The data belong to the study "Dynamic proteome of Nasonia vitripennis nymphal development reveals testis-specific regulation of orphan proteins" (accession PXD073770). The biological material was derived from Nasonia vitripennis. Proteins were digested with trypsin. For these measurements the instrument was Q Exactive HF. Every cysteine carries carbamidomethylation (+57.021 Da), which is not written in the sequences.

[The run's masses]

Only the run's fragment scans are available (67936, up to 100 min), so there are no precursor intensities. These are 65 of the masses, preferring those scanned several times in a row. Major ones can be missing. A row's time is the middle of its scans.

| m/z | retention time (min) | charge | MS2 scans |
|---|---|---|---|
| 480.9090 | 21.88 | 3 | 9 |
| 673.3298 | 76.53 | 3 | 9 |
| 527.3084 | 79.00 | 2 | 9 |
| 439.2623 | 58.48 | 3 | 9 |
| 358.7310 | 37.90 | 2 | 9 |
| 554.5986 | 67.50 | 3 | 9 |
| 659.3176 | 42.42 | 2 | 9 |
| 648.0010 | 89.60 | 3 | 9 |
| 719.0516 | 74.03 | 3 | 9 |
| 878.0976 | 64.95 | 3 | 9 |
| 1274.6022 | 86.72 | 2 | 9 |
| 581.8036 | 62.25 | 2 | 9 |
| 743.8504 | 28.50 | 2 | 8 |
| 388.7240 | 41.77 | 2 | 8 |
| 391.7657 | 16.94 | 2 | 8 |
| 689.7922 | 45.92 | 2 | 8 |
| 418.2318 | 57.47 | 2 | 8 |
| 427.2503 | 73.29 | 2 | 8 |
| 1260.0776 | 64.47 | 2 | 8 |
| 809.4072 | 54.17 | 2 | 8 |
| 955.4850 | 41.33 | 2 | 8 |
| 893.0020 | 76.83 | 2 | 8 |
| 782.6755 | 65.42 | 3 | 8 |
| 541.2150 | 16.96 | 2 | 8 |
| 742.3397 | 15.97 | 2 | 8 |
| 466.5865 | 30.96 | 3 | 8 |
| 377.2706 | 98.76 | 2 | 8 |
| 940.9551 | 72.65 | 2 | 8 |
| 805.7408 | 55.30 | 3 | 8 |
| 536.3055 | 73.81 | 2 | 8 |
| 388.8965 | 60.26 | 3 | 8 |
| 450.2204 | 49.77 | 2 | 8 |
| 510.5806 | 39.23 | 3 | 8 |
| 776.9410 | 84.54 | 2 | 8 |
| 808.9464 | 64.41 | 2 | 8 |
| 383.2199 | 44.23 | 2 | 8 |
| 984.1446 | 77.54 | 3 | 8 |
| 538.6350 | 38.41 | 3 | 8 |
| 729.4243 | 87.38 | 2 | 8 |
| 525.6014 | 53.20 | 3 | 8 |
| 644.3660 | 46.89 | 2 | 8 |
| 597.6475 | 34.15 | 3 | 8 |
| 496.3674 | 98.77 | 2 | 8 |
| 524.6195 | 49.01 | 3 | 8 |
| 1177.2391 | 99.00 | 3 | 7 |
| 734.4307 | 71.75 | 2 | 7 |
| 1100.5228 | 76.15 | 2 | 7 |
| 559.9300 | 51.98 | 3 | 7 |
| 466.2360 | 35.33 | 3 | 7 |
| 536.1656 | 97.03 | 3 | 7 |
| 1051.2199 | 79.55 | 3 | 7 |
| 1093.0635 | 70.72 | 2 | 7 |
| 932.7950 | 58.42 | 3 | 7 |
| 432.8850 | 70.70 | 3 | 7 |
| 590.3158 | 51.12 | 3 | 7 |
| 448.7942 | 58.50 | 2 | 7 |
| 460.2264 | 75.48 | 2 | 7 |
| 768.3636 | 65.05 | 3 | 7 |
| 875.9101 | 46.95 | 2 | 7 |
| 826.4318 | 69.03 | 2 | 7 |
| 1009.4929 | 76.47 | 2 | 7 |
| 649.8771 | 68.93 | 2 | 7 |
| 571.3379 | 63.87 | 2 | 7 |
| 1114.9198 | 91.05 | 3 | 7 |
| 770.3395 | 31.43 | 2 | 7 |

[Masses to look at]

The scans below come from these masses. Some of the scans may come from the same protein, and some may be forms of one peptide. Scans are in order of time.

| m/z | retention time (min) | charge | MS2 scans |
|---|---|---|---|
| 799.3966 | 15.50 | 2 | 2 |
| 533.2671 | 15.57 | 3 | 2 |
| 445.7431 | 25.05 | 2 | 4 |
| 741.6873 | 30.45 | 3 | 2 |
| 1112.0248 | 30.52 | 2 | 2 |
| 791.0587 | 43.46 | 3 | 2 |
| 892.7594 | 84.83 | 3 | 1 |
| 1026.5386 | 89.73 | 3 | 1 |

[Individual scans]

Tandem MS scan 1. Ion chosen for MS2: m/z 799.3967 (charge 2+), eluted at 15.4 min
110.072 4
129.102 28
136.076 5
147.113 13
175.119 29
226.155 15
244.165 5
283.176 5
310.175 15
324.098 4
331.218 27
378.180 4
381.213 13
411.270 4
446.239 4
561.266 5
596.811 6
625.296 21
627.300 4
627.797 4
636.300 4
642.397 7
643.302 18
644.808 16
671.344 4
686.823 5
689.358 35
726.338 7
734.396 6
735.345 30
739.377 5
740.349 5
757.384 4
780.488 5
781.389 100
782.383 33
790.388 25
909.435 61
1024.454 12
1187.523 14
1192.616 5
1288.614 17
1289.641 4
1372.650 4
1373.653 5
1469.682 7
Possible sequences:
* KPGKYDPSQSEAYK: very high, 99%
Protein: Zasp-like motif domain-containing protein (A0A7M6UDN7)
Peak identities: y_8 at 909.435, b_6 at 689.358, y_13 2+ at 735.345, y_1-H2O at 129.102, p-H2O 2+ at 790.388, b_12 at 1288.614, b_12 2+ at 644.808, y_2 at 310.175, b_2 at 226.155, y_10 at 1187.523, y_3 at 381.213, y_1 at 147.113, y_9 at 1024.454, y_13 at 1469.682, b_13 2+ at 726.338, y_12 2+ at 686.823, internal-PGKYD at 561.266, b_3 at 283.176, imm. Y at 136.076, y_12 iso1 at 1373.653, internal-PGKY at 446.239, y_12 at 1372.650, b_4 at 411.270, b_6-H2O at 671.344, b_12-NH3 2+ at 636.300

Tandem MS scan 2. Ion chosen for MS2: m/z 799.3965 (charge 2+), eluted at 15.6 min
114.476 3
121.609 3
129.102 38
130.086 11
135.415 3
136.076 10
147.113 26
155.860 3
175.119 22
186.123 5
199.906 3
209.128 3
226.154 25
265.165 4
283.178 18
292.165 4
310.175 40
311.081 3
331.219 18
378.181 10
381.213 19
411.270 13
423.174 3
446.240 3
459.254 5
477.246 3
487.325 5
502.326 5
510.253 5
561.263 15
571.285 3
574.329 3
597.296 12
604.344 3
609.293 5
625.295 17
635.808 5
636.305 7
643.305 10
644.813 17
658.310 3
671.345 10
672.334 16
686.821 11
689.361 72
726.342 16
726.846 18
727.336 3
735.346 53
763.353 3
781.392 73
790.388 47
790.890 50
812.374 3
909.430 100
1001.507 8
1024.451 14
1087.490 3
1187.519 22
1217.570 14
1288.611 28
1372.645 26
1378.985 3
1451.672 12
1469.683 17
Same precursor as scan 1 and at about the same time. Shared peaks include scan 1's y_3, y_8, y_9, y_10, y_12, y_12 2+, y_13 and y_13 2+.
Possible sequences:
* KPGKYDPSQSEAYK: very high, 99%
Protein: Zasp-like motif domain-containing protein (A0A7M6UDN7)
Peak identities: y_8 at 909.430, b_6 at 689.361, y_13 2+ at 735.346, p-NH3 2+ at 790.890, p-H2O 2+ at 790.388, y_2 at 310.175, y_1-H2O at 129.102, b_12 at 1288.611, y_1 at 147.113, y_12 at 1372.645, b_2 at 226.154, y_10 at 1187.519, y_3 at 381.213, b_3 at 283.178, b_13 2+ iso1 at 726.846, b_12 2+ at 644.813, y_13 at 1469.683, b_6-NH3 at 672.334, b_13 2+ at 726.342, internal-PGKYD at 561.263, b_11 at 1217.570, y_9 at 1024.451, b_4 at 411.270, b_13 at 1451.672, y_5 at 597.296, y_12 2+ at 686.821, y_1-NH3 at 130.086, b_6-H2O at 671.345, imm. Y at 136.076, b_9 at 1001.507, b_12-NH3 2+ at 636.305, b_11 2+ at 609.293, b_12-H2O 2+ at 635.808, internal-GK at 186.123, y_4 at 510.253, b_3-H2O at 265.165, y_2-H2O at 292.165, internal-PGKY at 446.240, y_7 at 812.374, b_2-NH3 at 209.128, y_11 2+ at 658.310, b_5 at 574.329

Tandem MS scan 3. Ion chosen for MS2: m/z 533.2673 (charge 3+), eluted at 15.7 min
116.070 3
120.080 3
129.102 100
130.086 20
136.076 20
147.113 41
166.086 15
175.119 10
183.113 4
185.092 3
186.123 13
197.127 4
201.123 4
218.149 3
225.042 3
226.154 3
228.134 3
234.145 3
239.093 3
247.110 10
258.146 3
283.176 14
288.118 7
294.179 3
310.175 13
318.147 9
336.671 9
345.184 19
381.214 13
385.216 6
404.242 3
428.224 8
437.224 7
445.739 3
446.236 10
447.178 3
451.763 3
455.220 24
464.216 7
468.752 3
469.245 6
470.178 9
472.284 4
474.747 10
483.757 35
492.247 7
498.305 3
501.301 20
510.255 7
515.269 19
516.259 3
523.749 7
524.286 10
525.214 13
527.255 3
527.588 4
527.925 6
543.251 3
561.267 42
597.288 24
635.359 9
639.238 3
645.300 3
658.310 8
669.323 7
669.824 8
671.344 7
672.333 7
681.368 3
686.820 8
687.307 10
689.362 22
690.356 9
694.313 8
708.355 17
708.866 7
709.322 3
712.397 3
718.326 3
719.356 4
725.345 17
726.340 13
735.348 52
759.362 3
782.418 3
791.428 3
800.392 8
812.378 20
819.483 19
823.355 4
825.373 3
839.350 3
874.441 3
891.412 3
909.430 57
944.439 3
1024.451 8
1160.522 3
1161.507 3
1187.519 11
Same neutral mass as scan 1, at another charge and at about the same time. The peaks in common include scan 1's y_1, y_2, y_3, y_8, y_9, y_10, y_12 2+ and y_13 2+.
Possible sequences:
* KPGKYDPSQSEAYK: very high, 99%
Protein: Zasp-like motif domain-containing protein (A0A7M6UDN7)
Peak identities: y_1-H2O at 129.102, y_8 at 909.430, y_13 2+ at 735.348, internal-PGKYD at 561.267, y_1 at 147.113, y_8 2+ at 455.220, y_5 at 597.288, b_6 at 689.362, imm. Y at 136.076, y_7 at 812.378, y_1-NH3 at 130.086, b_6 2+ at 345.184, y_6 at 725.345, b_3 at 283.176, y_3 at 381.214, y_2 at 310.175, b_13 2+ at 726.340, internal-GK at 186.123, y_10 at 1187.519, internal-PGKY at 446.236, b_6-NH3 2+ at 336.671, y_11 2+ at 658.310, y_9 at 1024.451, b_8-H2O 2+ at 428.224, y_12 2+ at 686.820, b_8 2+ at 437.224, internal-GKYD at 464.216, y_4-H2O at 492.247, b_6-H2O at 671.344, internal-SEA at 288.118, b_6-NH3 at 672.333, y_4 at 510.255, p-NH3 3+ iso1 at 527.925, p-NH3 3+ at 527.588, y_8-H2O at 891.412, internal-PS at 185.092, b_2 at 226.154

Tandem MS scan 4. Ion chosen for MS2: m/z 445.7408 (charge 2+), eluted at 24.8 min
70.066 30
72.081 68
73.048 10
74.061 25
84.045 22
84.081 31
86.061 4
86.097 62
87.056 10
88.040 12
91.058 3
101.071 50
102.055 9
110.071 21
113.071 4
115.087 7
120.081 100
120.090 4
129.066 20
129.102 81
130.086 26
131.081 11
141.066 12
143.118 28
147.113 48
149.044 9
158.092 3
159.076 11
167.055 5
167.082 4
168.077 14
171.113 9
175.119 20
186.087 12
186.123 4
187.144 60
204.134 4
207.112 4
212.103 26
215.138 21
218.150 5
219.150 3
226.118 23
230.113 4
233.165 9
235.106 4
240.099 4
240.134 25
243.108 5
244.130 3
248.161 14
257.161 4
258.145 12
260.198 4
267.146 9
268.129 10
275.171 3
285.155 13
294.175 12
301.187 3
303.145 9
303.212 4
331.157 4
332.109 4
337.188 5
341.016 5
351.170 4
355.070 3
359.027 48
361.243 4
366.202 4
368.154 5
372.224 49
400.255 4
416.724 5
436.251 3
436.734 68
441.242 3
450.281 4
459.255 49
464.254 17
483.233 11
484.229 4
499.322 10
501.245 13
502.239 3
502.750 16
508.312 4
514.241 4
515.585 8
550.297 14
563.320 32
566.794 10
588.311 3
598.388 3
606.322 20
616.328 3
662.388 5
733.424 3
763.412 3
Possible sequences:
* QGVFSPQK: very high, 99%
Protein: Zasp-like motif domain-containing protein (A0A7M6UDN7)
Peak identities: imm. F at 120.081, y_1-H2O at 129.102, p-H2O 2+ at 436.734, imm. V at 72.081, a_1 at 101.071, y_4 at 459.255, y_3 at 372.224, y_1 at 147.113, imm. K-NH3 at 84.081, imm. P at 70.066, y_1-NH3 at 130.086, imm. Q-NH3 at 84.045, y_5 at 606.322, b_2-H2O at 168.077, b_3 at 285.155, b_5-H2O at 501.245, b_2 at 186.087, y_2-NH3 at 258.145, b_3-NH3 at 268.129, b_3-H2O at 267.146, a_3 at 257.161, y_5-H2O at 588.311, a_2 at 158.092, y_2 at 275.171, y_4-H2O at 441.242
Looks chimeric with: GTAVVLM[Oxidation]GK (2+, m/z 446.25): b_2 at 159.076, y_2 at 204.134, b_3 at 230.113, y_3 at 351.170, y_4 at 464.254, y_5 at 563.320, y_6 at 662.388, y_7 at 733.424

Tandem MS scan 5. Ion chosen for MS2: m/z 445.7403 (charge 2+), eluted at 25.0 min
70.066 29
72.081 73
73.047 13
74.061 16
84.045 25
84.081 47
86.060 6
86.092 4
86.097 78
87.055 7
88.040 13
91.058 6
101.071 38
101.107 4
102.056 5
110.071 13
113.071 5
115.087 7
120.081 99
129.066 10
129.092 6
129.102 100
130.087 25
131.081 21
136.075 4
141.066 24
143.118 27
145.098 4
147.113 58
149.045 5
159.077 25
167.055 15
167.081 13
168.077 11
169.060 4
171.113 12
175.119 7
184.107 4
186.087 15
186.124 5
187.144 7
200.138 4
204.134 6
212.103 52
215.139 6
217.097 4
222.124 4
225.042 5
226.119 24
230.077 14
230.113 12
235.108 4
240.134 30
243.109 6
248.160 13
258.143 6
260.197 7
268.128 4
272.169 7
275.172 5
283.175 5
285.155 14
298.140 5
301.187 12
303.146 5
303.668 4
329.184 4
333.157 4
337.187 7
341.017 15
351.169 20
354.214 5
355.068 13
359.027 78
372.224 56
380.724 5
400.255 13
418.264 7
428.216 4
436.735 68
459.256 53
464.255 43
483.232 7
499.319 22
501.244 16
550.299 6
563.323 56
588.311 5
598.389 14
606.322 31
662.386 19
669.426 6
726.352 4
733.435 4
Same precursor as scan 4 and at about the same time. Shared peaks include scan 4's b_2, b_3, y_1, y_2, y_3, y_4 and y_5.
Possible sequences:
* QGVFSPQK: very high, 99%
Protein: Zasp-like motif domain-containing protein (A0A7M6UDN7)
Peak identities: y_1-H2O at 129.102, imm. F at 120.081, imm. V at 72.081, p-H2O 2+ at 436.735, y_1 at 147.113, y_3 at 372.224, y_4 at 459.256, imm. K-NH3 at 84.081, a_1 at 101.071, y_5 at 606.322, imm. P at 70.066, y_1-NH3 at 130.087, imm. Q-NH3 at 84.045, b_5-H2O at 501.244, b_2 at 186.087, b_3 at 285.155, b_2-H2O at 168.077, y_2-NH3 at 258.143, y_3-H2O at 354.214, y_2 at 275.172, y_5-H2O at 588.311, b_7-H2O at 726.352, b_2-NH3 at 169.060, y_5 2+ at 303.668, b_3-NH3 at 268.128, imm. K at 101.107
Looks chimeric with: GTAVVLM[Oxidation]GK (2+, m/z 446.25): b_2 at 159.077, y_2 at 204.134, b_3 at 230.113, b_4 at 329.184, y_3 at 351.169, y_4 at 464.255, y_5 at 563.323, y_6 at 662.386

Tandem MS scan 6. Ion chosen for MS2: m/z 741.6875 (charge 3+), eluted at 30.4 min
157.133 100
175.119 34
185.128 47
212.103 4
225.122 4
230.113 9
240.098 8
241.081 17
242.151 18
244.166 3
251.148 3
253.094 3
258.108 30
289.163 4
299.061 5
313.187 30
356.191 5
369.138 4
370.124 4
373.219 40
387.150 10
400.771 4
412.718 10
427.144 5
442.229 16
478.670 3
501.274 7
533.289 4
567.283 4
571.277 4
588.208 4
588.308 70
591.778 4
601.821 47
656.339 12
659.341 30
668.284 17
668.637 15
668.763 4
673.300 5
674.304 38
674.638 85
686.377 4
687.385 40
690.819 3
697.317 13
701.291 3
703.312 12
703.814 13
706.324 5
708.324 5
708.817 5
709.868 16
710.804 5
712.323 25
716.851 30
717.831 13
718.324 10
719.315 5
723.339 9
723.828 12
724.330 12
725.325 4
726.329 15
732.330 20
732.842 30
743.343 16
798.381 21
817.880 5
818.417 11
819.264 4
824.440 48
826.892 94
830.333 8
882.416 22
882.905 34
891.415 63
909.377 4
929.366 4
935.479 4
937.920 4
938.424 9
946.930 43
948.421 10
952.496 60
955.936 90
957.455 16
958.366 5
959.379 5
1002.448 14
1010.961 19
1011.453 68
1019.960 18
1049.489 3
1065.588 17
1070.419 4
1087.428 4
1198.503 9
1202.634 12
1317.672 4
Possible sequences:
* ALQEEGYDDHIQHVSQPTR: very high, 99%
Protein: Zasp-like motif domain-containing protein (A0A7M6UDN7)
Peak identities: a_2 at 157.133, y_14 2+ at 826.892, y_16 2+ at 955.936, y_5 at 588.308, y_17-NH3 2+ at 1011.453, y_15 2+ at 891.415, y_8 at 952.496, y_7 at 824.440, y_10 2+ at 601.821, b_2 at 185.128, y_16-H2O 2+ at 946.930, y_6 at 687.385, y_3 at 373.219, y_1 at 175.119, y_15-NH3 2+ at 882.905, b_3 at 313.187, internal-QE at 258.108, y_12 2+ at 716.851, y_11 2+ at 659.341, y_15-H2O 2+ at 882.416, y_13 2+ at 798.381, y_17-H2O 2+ at 1010.961, y_17 2+ at 1019.960, internal-LQ at 242.151, y_9 at 1065.588, b_4 at 442.229, y_10 at 1202.634, internal-QEE at 387.150, y_7 2+ at 412.718, internal-QE-CO at 230.113, internal-QE-H2O at 240.098, y_4 at 501.274, y_3-NH3 at 356.191, y_14-H2O 2+ at 817.880, b_5 at 571.277, y_9 2+ at 533.289, y_8-NH3 at 935.479, y_11 at 1317.672, internal-QEE-H2O at 369.138, internal-DH at 253.094, internal-HI at 251.148

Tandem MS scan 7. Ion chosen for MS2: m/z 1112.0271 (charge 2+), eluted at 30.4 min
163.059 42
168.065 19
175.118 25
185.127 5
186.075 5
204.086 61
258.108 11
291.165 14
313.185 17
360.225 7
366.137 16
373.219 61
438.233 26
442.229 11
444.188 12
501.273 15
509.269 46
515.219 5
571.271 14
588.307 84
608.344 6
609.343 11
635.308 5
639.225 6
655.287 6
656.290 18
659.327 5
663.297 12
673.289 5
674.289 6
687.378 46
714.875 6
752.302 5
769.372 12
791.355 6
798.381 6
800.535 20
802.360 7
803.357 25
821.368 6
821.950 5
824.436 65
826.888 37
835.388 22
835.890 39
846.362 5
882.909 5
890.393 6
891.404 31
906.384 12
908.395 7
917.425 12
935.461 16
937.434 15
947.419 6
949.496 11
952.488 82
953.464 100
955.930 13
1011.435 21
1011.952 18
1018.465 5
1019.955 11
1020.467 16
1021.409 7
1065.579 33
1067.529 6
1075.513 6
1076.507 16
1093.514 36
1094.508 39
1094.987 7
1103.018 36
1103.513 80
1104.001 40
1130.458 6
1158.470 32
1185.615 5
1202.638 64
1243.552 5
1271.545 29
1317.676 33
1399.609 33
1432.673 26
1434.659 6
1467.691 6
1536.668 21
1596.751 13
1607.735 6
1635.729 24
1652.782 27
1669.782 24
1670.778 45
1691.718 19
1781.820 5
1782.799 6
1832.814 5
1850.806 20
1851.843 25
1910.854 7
Same neutral mass as scan 6, at another charge and at about the same time. Recurring here: scan 6's y_10, y_11, y_11 2+, y_13 2+, y_14 2+, y_15 2+, y_16 2+ and y_17 2+.
Possible sequences:
* ALQEEGYDDHIQHVSQPTR: very high, 99%
Protein: Zasp-like motif domain-containing protein (A0A7M6UDN7)
Peak identities: y_5 at 588.307, y_8 at 952.488, p-NH3 2+ at 1103.513, y_7 at 824.436, y_10 at 1202.638, y_3 at 373.219, y_6 at 687.378, y_14 2+ at 826.888, p-H2O 2+ at 1103.018, y_9 at 1065.579, y_11 at 1317.676, b_12 at 1399.609, b_10 at 1158.470, y_15 2+ at 891.404, b_11 at 1271.545, y_14 at 1652.782, y_12 at 1432.673, y_1 at 175.118, b_14 at 1635.729, b_13 at 1536.668, y_17-NH3 2+ at 1011.435, b_16 at 1850.806, b_3 at 313.185, y_18 2+ at 1076.507, y_8-NH3 at 935.461, y_4 at 501.273, b_5 at 571.271, y_16 2+ at 955.930, b_8 at 906.384, internal-QE at 258.108, b_4 at 442.229, y_17 2+ at 1019.955, b_9 at 1021.409, y_16 at 1910.854, b_7 at 791.355, a_14 at 1607.735, y_16-NH3 2+ at 947.419, y_13 2+ at 798.381, y_10-NH3 at 1185.615, y_15 at 1781.820, b_16-H2O at 1832.814, a_11 at 1243.552, y_11 2+ at 659.327, y_15-NH3 2+ at 882.909, b_2 at 185.127

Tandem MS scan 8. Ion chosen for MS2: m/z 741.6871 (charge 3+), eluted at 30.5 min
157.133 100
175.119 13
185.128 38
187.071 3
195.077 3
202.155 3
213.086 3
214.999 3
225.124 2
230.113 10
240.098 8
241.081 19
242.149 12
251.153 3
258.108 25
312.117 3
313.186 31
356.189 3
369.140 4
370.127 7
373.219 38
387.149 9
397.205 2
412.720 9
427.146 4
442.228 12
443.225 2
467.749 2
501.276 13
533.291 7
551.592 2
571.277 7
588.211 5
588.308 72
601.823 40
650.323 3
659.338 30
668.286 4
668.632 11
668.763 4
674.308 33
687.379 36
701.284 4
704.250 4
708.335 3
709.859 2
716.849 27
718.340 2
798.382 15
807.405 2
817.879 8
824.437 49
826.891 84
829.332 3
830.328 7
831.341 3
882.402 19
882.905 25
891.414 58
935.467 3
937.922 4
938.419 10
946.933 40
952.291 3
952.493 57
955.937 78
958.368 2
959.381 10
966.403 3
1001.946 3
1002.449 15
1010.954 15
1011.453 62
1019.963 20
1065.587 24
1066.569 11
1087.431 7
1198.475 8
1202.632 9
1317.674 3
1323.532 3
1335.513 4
The same neutral mass as scan 7, in a different charge state and at about the same time. The peaks in common include that scan's y_10, y_11, y_11 2+, y_13 2+, y_14 2+, y_15 2+, y_16 2+ and y_17 2+.
Possible sequences:
* ALQEEGYDDHIQHVSQPTR: very high, 99%
Protein: Zasp-like motif domain-containing protein (A0A7M6UDN7)
Peak identities: a_2 at 157.133, y_14 2+ at 826.891, y_16 2+ at 955.937, y_5 at 588.308, y_17-NH3 2+ at 1011.453, y_15 2+ at 891.414, y_8 at 952.493, y_7 at 824.437, y_10 2+ at 601.823, y_16-H2O 2+ at 946.933, b_2 at 185.128, y_3 at 373.219, y_6 at 687.379, b_3 at 313.186, y_11 2+ at 659.338, y_12 2+ at 716.849, y_15-NH3 2+ at 882.905, internal-QE at 258.108, y_9 at 1065.587, y_17 2+ at 1019.963, y_15-H2O 2+ at 882.402, y_13 2+ at 798.382, y_17-H2O 2+ at 1010.954, y_4 at 501.276, y_1 at 175.119, internal-LQ at 242.149, b_4 at 442.228, internal-QE-CO at 230.113, internal-QEE at 387.149, y_10 at 1202.632, y_7 2+ at 412.720, internal-QE-H2O at 240.098, y_14-H2O 2+ at 817.879, b_5 at 571.277, y_9 2+ at 533.291, internal-QEE-H2O at 369.140, y_11 at 1317.674, y_3-NH3 at 356.189, y_8-NH3 at 935.467, y_12-NH3 2+ at 708.335, internal-EG at 187.071, y_11-H2O 2+ at 650.323, y_7-NH3 at 807.405, y_8-H2O 2+ at 467.749

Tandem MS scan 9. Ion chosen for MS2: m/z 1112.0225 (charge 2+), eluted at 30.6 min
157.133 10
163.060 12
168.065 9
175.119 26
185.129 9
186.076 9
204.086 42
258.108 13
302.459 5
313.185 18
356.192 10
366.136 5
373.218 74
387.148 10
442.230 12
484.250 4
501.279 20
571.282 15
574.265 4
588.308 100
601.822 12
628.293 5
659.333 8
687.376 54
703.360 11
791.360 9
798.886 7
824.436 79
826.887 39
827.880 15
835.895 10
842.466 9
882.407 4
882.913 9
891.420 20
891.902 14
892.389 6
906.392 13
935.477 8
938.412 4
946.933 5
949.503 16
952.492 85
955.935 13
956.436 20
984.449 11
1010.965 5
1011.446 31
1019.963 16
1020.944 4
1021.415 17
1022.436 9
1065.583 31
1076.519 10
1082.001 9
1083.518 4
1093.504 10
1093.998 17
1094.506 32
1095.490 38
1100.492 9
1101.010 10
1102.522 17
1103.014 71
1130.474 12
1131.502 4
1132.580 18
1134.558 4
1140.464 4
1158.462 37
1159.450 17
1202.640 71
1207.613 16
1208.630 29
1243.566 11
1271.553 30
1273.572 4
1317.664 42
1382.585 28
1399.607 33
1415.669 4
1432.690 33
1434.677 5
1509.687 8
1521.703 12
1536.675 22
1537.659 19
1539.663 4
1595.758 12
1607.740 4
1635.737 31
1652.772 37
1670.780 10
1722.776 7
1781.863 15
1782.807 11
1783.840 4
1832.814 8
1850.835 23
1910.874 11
The same neutral mass as scan 8, at another charge and at about the same time. Recurring here: that scan's y_10, y_10 2+, y_11, y_11 2+, y_14 2+, y_15 2+, y_16 2+ and y_17 2+.
Possible sequences:
* ALQEEGYDDHIQHVSQPTR: very high, 99%
Protein: Zasp-like motif domain-containing protein (A0A7M6UDN7)
Peak identities: y_5 at 588.308, y_8 at 952.492, y_7 at 824.436, y_3 at 373.218, y_10 at 1202.640, p-H2O 2+ at 1103.014, y_6 at 687.376, y_11 at 1317.664, y_14 2+ at 826.887, y_14 at 1652.772, b_10 at 1158.462, b_12 at 1399.607, y_12 at 1432.690, b_14 at 1635.737, y_9 at 1065.583, y_17-NH3 2+ at 1011.446, b_11 at 1271.553, b_12-NH3 at 1382.585, y_1 at 175.119, b_16 at 1850.835, b_13 at 1536.675, y_16 2+ iso1 at 956.436, y_4 at 501.279, y_15 2+ at 891.420, b_3 at 313.185, b_9 at 1021.415, y_17 2+ at 1019.963, b_5 at 571.282, internal-QE at 258.108, y_16 2+ at 955.935, b_8 at 906.392, b_4 at 442.230, y_13 at 1595.758, y_10 2+ at 601.822, a_10 at 1130.474, a_11 at 1243.566, y_16 at 1910.874, a_2 at 157.133, y_3-NH3 at 356.192, y_18 2+ at 1076.519, internal-QEE at 387.148, b_2 at 185.129, y_15-NH3 2+ at 882.913, b_7 at 791.360, y_8-NH3 at 935.477, b_16-H2O at 1832.814, y_11 2+ at 659.333, b_15 at 1722.776, y_16-H2O 2+ at 946.933, y_17-H2O 2+ at 1010.965, b_6 at 628.293, y_15-H2O 2+ at 882.407, y_12-NH3 at 1415.669, b_10-H2O at 1140.464, a_14 at 1607.740, y_4-NH3 at 484.250

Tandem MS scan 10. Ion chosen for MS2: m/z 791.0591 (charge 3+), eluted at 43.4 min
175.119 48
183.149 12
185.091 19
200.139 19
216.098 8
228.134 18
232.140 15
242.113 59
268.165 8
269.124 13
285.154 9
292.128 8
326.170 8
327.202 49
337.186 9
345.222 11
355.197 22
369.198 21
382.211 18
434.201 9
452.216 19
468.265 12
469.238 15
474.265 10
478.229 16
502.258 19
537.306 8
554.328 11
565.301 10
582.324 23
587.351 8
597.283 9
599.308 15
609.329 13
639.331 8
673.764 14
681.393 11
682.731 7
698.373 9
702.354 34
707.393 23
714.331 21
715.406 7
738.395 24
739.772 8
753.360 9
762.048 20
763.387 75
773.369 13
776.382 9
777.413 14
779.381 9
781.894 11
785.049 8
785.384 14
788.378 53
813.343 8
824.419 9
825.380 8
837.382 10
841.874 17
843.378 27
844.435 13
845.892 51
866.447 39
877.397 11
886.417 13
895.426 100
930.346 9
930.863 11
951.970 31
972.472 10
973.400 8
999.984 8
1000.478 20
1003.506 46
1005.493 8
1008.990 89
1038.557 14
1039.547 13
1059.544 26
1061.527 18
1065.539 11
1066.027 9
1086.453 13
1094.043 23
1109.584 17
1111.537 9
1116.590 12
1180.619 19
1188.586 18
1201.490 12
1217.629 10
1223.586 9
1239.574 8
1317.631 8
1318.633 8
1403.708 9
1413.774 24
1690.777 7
Possible sequences:
* SPGINIVDGDGETIHQSNSFKR: very high, 99%
Protein: Zasp-like motif domain-containing protein (A0A7M6UDN7)
Peak identities: y_16 2+ at 895.426, y_18 2+ at 1008.990, b_3 at 242.113, y_14 2+ at 788.378, y_15 2+ at 845.892, a_4 at 327.202, y_1 at 175.119, y_8 at 1003.506, y_7 at 866.447, y_12 2+ at 702.354, y_17 2+ at 951.970, y_6 at 738.395, b_6 at 582.324, y_20 2+ at 1094.043, b_4 at 355.197, y_21 3+ at 762.048, y_18-NH3 2+ at 1000.478, b_5-NH3 at 452.216, internal-IN-CO at 200.139, y_8 2+ at 502.258, b_2 at 185.091, internal-IN at 228.134, internal-PGIN at 382.211, b_5 at 469.238, p-NH3 3+ at 785.384, y_16-H2O 2+ at 886.417, y_9 at 1116.590, a_6 at 554.328, b_7 at 681.393, y_19 2+ at 1065.539, b_6-NH3 at 565.301, y_15-NH3 2+ at 837.382, y_10 at 1217.629, y_12 at 1403.708, b_4-H2O at 337.186, b_15 2+ at 753.360, internal-GIN at 285.154, internal-QS at 216.098, internal-PGI at 268.165, p-H2O 3+ at 785.049, y_18-H2O 2+ at 999.984, y_15 at 1690.777

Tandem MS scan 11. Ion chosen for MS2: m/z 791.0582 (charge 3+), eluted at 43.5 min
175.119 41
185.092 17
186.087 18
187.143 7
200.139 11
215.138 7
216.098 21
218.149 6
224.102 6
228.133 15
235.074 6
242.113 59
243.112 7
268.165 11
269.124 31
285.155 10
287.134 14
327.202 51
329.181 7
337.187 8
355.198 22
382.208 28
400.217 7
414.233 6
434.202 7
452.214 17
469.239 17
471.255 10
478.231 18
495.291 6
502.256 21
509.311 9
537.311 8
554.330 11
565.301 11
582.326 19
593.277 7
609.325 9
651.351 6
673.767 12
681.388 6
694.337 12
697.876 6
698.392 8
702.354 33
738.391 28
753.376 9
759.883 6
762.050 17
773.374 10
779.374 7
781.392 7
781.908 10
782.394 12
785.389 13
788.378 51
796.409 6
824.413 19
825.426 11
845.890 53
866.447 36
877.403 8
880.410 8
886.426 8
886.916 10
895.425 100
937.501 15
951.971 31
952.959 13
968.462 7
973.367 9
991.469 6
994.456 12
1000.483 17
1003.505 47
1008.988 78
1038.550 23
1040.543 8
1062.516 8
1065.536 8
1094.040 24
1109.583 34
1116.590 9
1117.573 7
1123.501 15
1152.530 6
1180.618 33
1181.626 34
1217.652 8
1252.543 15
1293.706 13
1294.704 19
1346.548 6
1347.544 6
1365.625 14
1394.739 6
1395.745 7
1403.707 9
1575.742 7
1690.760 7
Same precursor as scan 10 and at about the same time. Shared peaks include scan 10's y_15, y_15 2+, y_16 2+, y_17 2+, y_18 2+, y_19 2+, y_20 2+ and y_21 3+.
Possible sequences:
* SPGINIVDGDGETIHQSNSFKR: very high, 99%
Protein: Zasp-like motif domain-containing protein (A0A7M6UDN7)
Peak identities: y_16 2+ at 895.425, y_18 2+ at 1008.988, b_3 at 242.113, y_15 2+ at 845.890, y_14 2+ at 788.378, a_4 at 327.202, y_8 at 1003.505, y_1 at 175.119, y_7 at 866.447, y_12 2+ at 702.354, y_17 2+ at 951.971, internal-PGIN at 382.208, y_6 at 738.391, y_20 2+ at 1094.040, b_4 at 355.198, y_8 2+ at 502.256, internal-QS at 216.098, b_6 at 582.326, y_21 3+ at 762.050, b_2 at 185.092, y_18-NH3 2+ at 1000.483, b_5-NH3 at 452.214, b_5 at 469.239, internal-IN at 228.133, p-NH3 3+ at 785.389, internal-PGI at 268.165, internal-IN-CO at 200.139, a_6 at 554.330, b_6-NH3 at 565.301, y_16-NH3 2+ at 886.916, internal-GIN at 285.155, b_15 2+ at 753.376, y_9 at 1116.590, y_10 2+ at 609.325, y_12 at 1403.707, b_4-H2O at 337.187, y_4 at 537.311, y_10 at 1217.652, y_16-H2O 2+ at 886.426, y_19 2+ at 1065.536, internal-TI-CO at 187.143, y_14-H2O 2+ at 779.374, y_15 at 1690.760, internal-TI at 215.138, b_10 at 968.462, y_14 at 1575.742, b_3-H2O at 224.102, b_7 at 681.388, y_5 at 651.351, y_13 2+ at 759.883, b_8 at 796.409, internal-PGINI at 495.291

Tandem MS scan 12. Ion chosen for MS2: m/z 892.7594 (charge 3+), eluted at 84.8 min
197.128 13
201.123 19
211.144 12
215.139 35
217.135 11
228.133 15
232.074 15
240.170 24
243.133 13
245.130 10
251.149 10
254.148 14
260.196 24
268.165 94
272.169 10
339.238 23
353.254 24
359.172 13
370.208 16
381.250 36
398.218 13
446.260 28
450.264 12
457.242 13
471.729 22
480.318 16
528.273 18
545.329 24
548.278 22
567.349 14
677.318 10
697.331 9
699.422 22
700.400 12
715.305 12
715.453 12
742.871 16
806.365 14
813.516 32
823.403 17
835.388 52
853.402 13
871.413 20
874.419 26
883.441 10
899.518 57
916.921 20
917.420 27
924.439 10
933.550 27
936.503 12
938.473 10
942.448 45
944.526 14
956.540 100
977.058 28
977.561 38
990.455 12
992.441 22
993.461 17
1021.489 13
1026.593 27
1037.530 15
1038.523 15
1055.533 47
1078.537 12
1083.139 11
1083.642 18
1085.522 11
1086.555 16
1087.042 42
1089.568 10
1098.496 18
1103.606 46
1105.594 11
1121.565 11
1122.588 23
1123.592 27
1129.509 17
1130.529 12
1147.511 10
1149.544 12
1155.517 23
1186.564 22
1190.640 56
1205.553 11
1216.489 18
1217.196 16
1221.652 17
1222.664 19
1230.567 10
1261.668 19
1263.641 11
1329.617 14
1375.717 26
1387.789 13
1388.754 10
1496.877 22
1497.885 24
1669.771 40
Possible sequences:
* GPLVNSEFYPGWLSHWEEPFER: very high, 99%
Protein: a variant or close relative of Beta-galactosidase (100119373, A0A7M7G3V4)
Peak identities: b_3 at 268.165, y_13 2+ at 835.388, y_13 at 1669.771, y_14 2+ iso1 at 917.420, a_3 at 240.170, y_18 2+ at 1155.517, y_7 at 992.441, y_4 at 548.278, y_14 2+ at 916.921, y_17 2+ at 1098.496, y_8 at 1129.509, y_10 at 1329.617, y_6 at 806.365, y_15 2+ at 990.455, y_5 at 677.318
Looks chimeric with: ENDKEVGVAIMLNASFGPSGIVGELK (3+, m/z 892.13): y_2 at 260.196, y_4 at 446.260, y_5 at 545.329, b_8 at 871.413, y_9 at 899.518, b_9 at 942.448, y_10 at 956.540, b_10 at 1055.533, y_11 at 1103.606, y_12 at 1190.640, y_13 at 1261.668, y_14 at 1375.717

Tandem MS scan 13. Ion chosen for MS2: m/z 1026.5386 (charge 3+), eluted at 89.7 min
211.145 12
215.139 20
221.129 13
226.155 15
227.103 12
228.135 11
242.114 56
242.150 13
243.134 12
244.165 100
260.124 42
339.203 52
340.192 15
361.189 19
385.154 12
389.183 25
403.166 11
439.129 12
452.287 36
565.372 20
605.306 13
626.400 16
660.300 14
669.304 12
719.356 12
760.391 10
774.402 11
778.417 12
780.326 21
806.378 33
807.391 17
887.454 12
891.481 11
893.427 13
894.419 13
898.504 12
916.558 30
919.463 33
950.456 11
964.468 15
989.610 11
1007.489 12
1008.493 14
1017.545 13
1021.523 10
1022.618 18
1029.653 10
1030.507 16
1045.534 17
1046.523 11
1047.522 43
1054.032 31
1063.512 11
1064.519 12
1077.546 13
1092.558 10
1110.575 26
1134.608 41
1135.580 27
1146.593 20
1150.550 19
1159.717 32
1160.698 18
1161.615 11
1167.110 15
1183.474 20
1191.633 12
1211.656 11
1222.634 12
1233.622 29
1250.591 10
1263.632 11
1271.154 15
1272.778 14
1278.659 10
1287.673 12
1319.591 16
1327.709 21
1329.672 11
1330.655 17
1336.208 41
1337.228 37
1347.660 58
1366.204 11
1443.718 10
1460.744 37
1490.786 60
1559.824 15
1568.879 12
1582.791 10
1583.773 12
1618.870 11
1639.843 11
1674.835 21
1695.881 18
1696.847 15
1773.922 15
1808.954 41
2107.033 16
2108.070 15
Possible sequences:
* SATFPLQLLGFEVDVINSVQLSNHTGYK: very high, 99%
Protein: Pyridoxal kinase (100123465, A0A7M7HCE3)
Peak identities: y_12 at 1347.660, b_3-H2O at 242.114, internal-PLQ at 339.203, y_9 at 1047.522, b_3 at 260.124, y_24 2+ at 1336.208, y_13 at 1460.744, internal-PLQL at 452.287, y_7 at 806.378, y_8 at 919.463, y_19 2+ at 1054.032, y_11 at 1233.622, y_20 2+ at 1110.575, b_4-H2O at 389.183, y_15 at 1674.835, y_24-NH3 2+ at 1327.709, internal-PLQLL at 565.372, y_10 at 1146.593, y_12-NH3 at 1330.655, y_9-NH3 at 1030.507, y_19 at 2107.033, y_16 at 1773.922, y_21 2+ at 1167.110, y_14 at 1559.824, y_5 at 605.306, y_23 2+ at 1287.673, y_6 at 719.356, y_16 2+ at 887.454, y_22-NH3 2+ at 1222.634, y_12-H2O at 1329.672, y_23-H2O 2+ at 1278.659, y_13-NH3 at 1443.718
Looks chimeric with: EICYDVLGLLDKYLIPK (2+, m/z 1026.56): b_2 at 243.134, y_2 at 244.165, b_3 at 403.166, b_6 at 780.326, b_9 at 1063.512, b_13 at 1582.791, b_15 at 1808.954

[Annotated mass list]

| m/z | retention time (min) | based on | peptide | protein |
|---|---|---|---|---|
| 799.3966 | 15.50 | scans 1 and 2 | KPGKYDPSQSEAYK | Zasp-like motif domain-containing protein (A0A7M6UDN7) |
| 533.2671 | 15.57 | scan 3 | KPGKYDPSQSEAYK | Zasp-like motif domain-containing protein (A0A7M6UDN7) |
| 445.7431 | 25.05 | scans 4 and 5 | QGVFSPQK | Zasp-like motif domain-containing protein (A0A7M6UDN7) |
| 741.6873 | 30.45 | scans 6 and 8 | ALQEEGYDDHIQHVSQPTR | Zasp-like motif domain-containing protein (A0A7M6UDN7) |
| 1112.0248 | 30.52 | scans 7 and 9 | ALQEEGYDDHIQHVSQPTR | Zasp-like motif domain-containing protein (A0A7M6UDN7) |
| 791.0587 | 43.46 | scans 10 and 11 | SPGINIVDGDGETIHQSNSFKR | Zasp-like motif domain-containing protein (A0A7M6UDN7) |
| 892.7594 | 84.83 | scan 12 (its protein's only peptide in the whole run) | GPLVNSEFYPGWLSHWEEPFER | a variant or close relative of Beta-galactosidase (A0A7M7G3V4) (rests on one peptide) |
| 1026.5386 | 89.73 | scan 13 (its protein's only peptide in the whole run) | SATFPLQLLGFEVDVINSVQLSNHTGYK | Pyridoxal kinase (A0A7M7HCE3) (rests on one peptide) |

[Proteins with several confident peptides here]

- Scans 1, 2, 3, 4, 5, 6, 7, 8, 9, 10 and 11: 4 peptides of Zasp-like motif domain-containing protein (A0A7M6UDN7). These scans cover residues 131-171 and 184-205 of its 216 residues.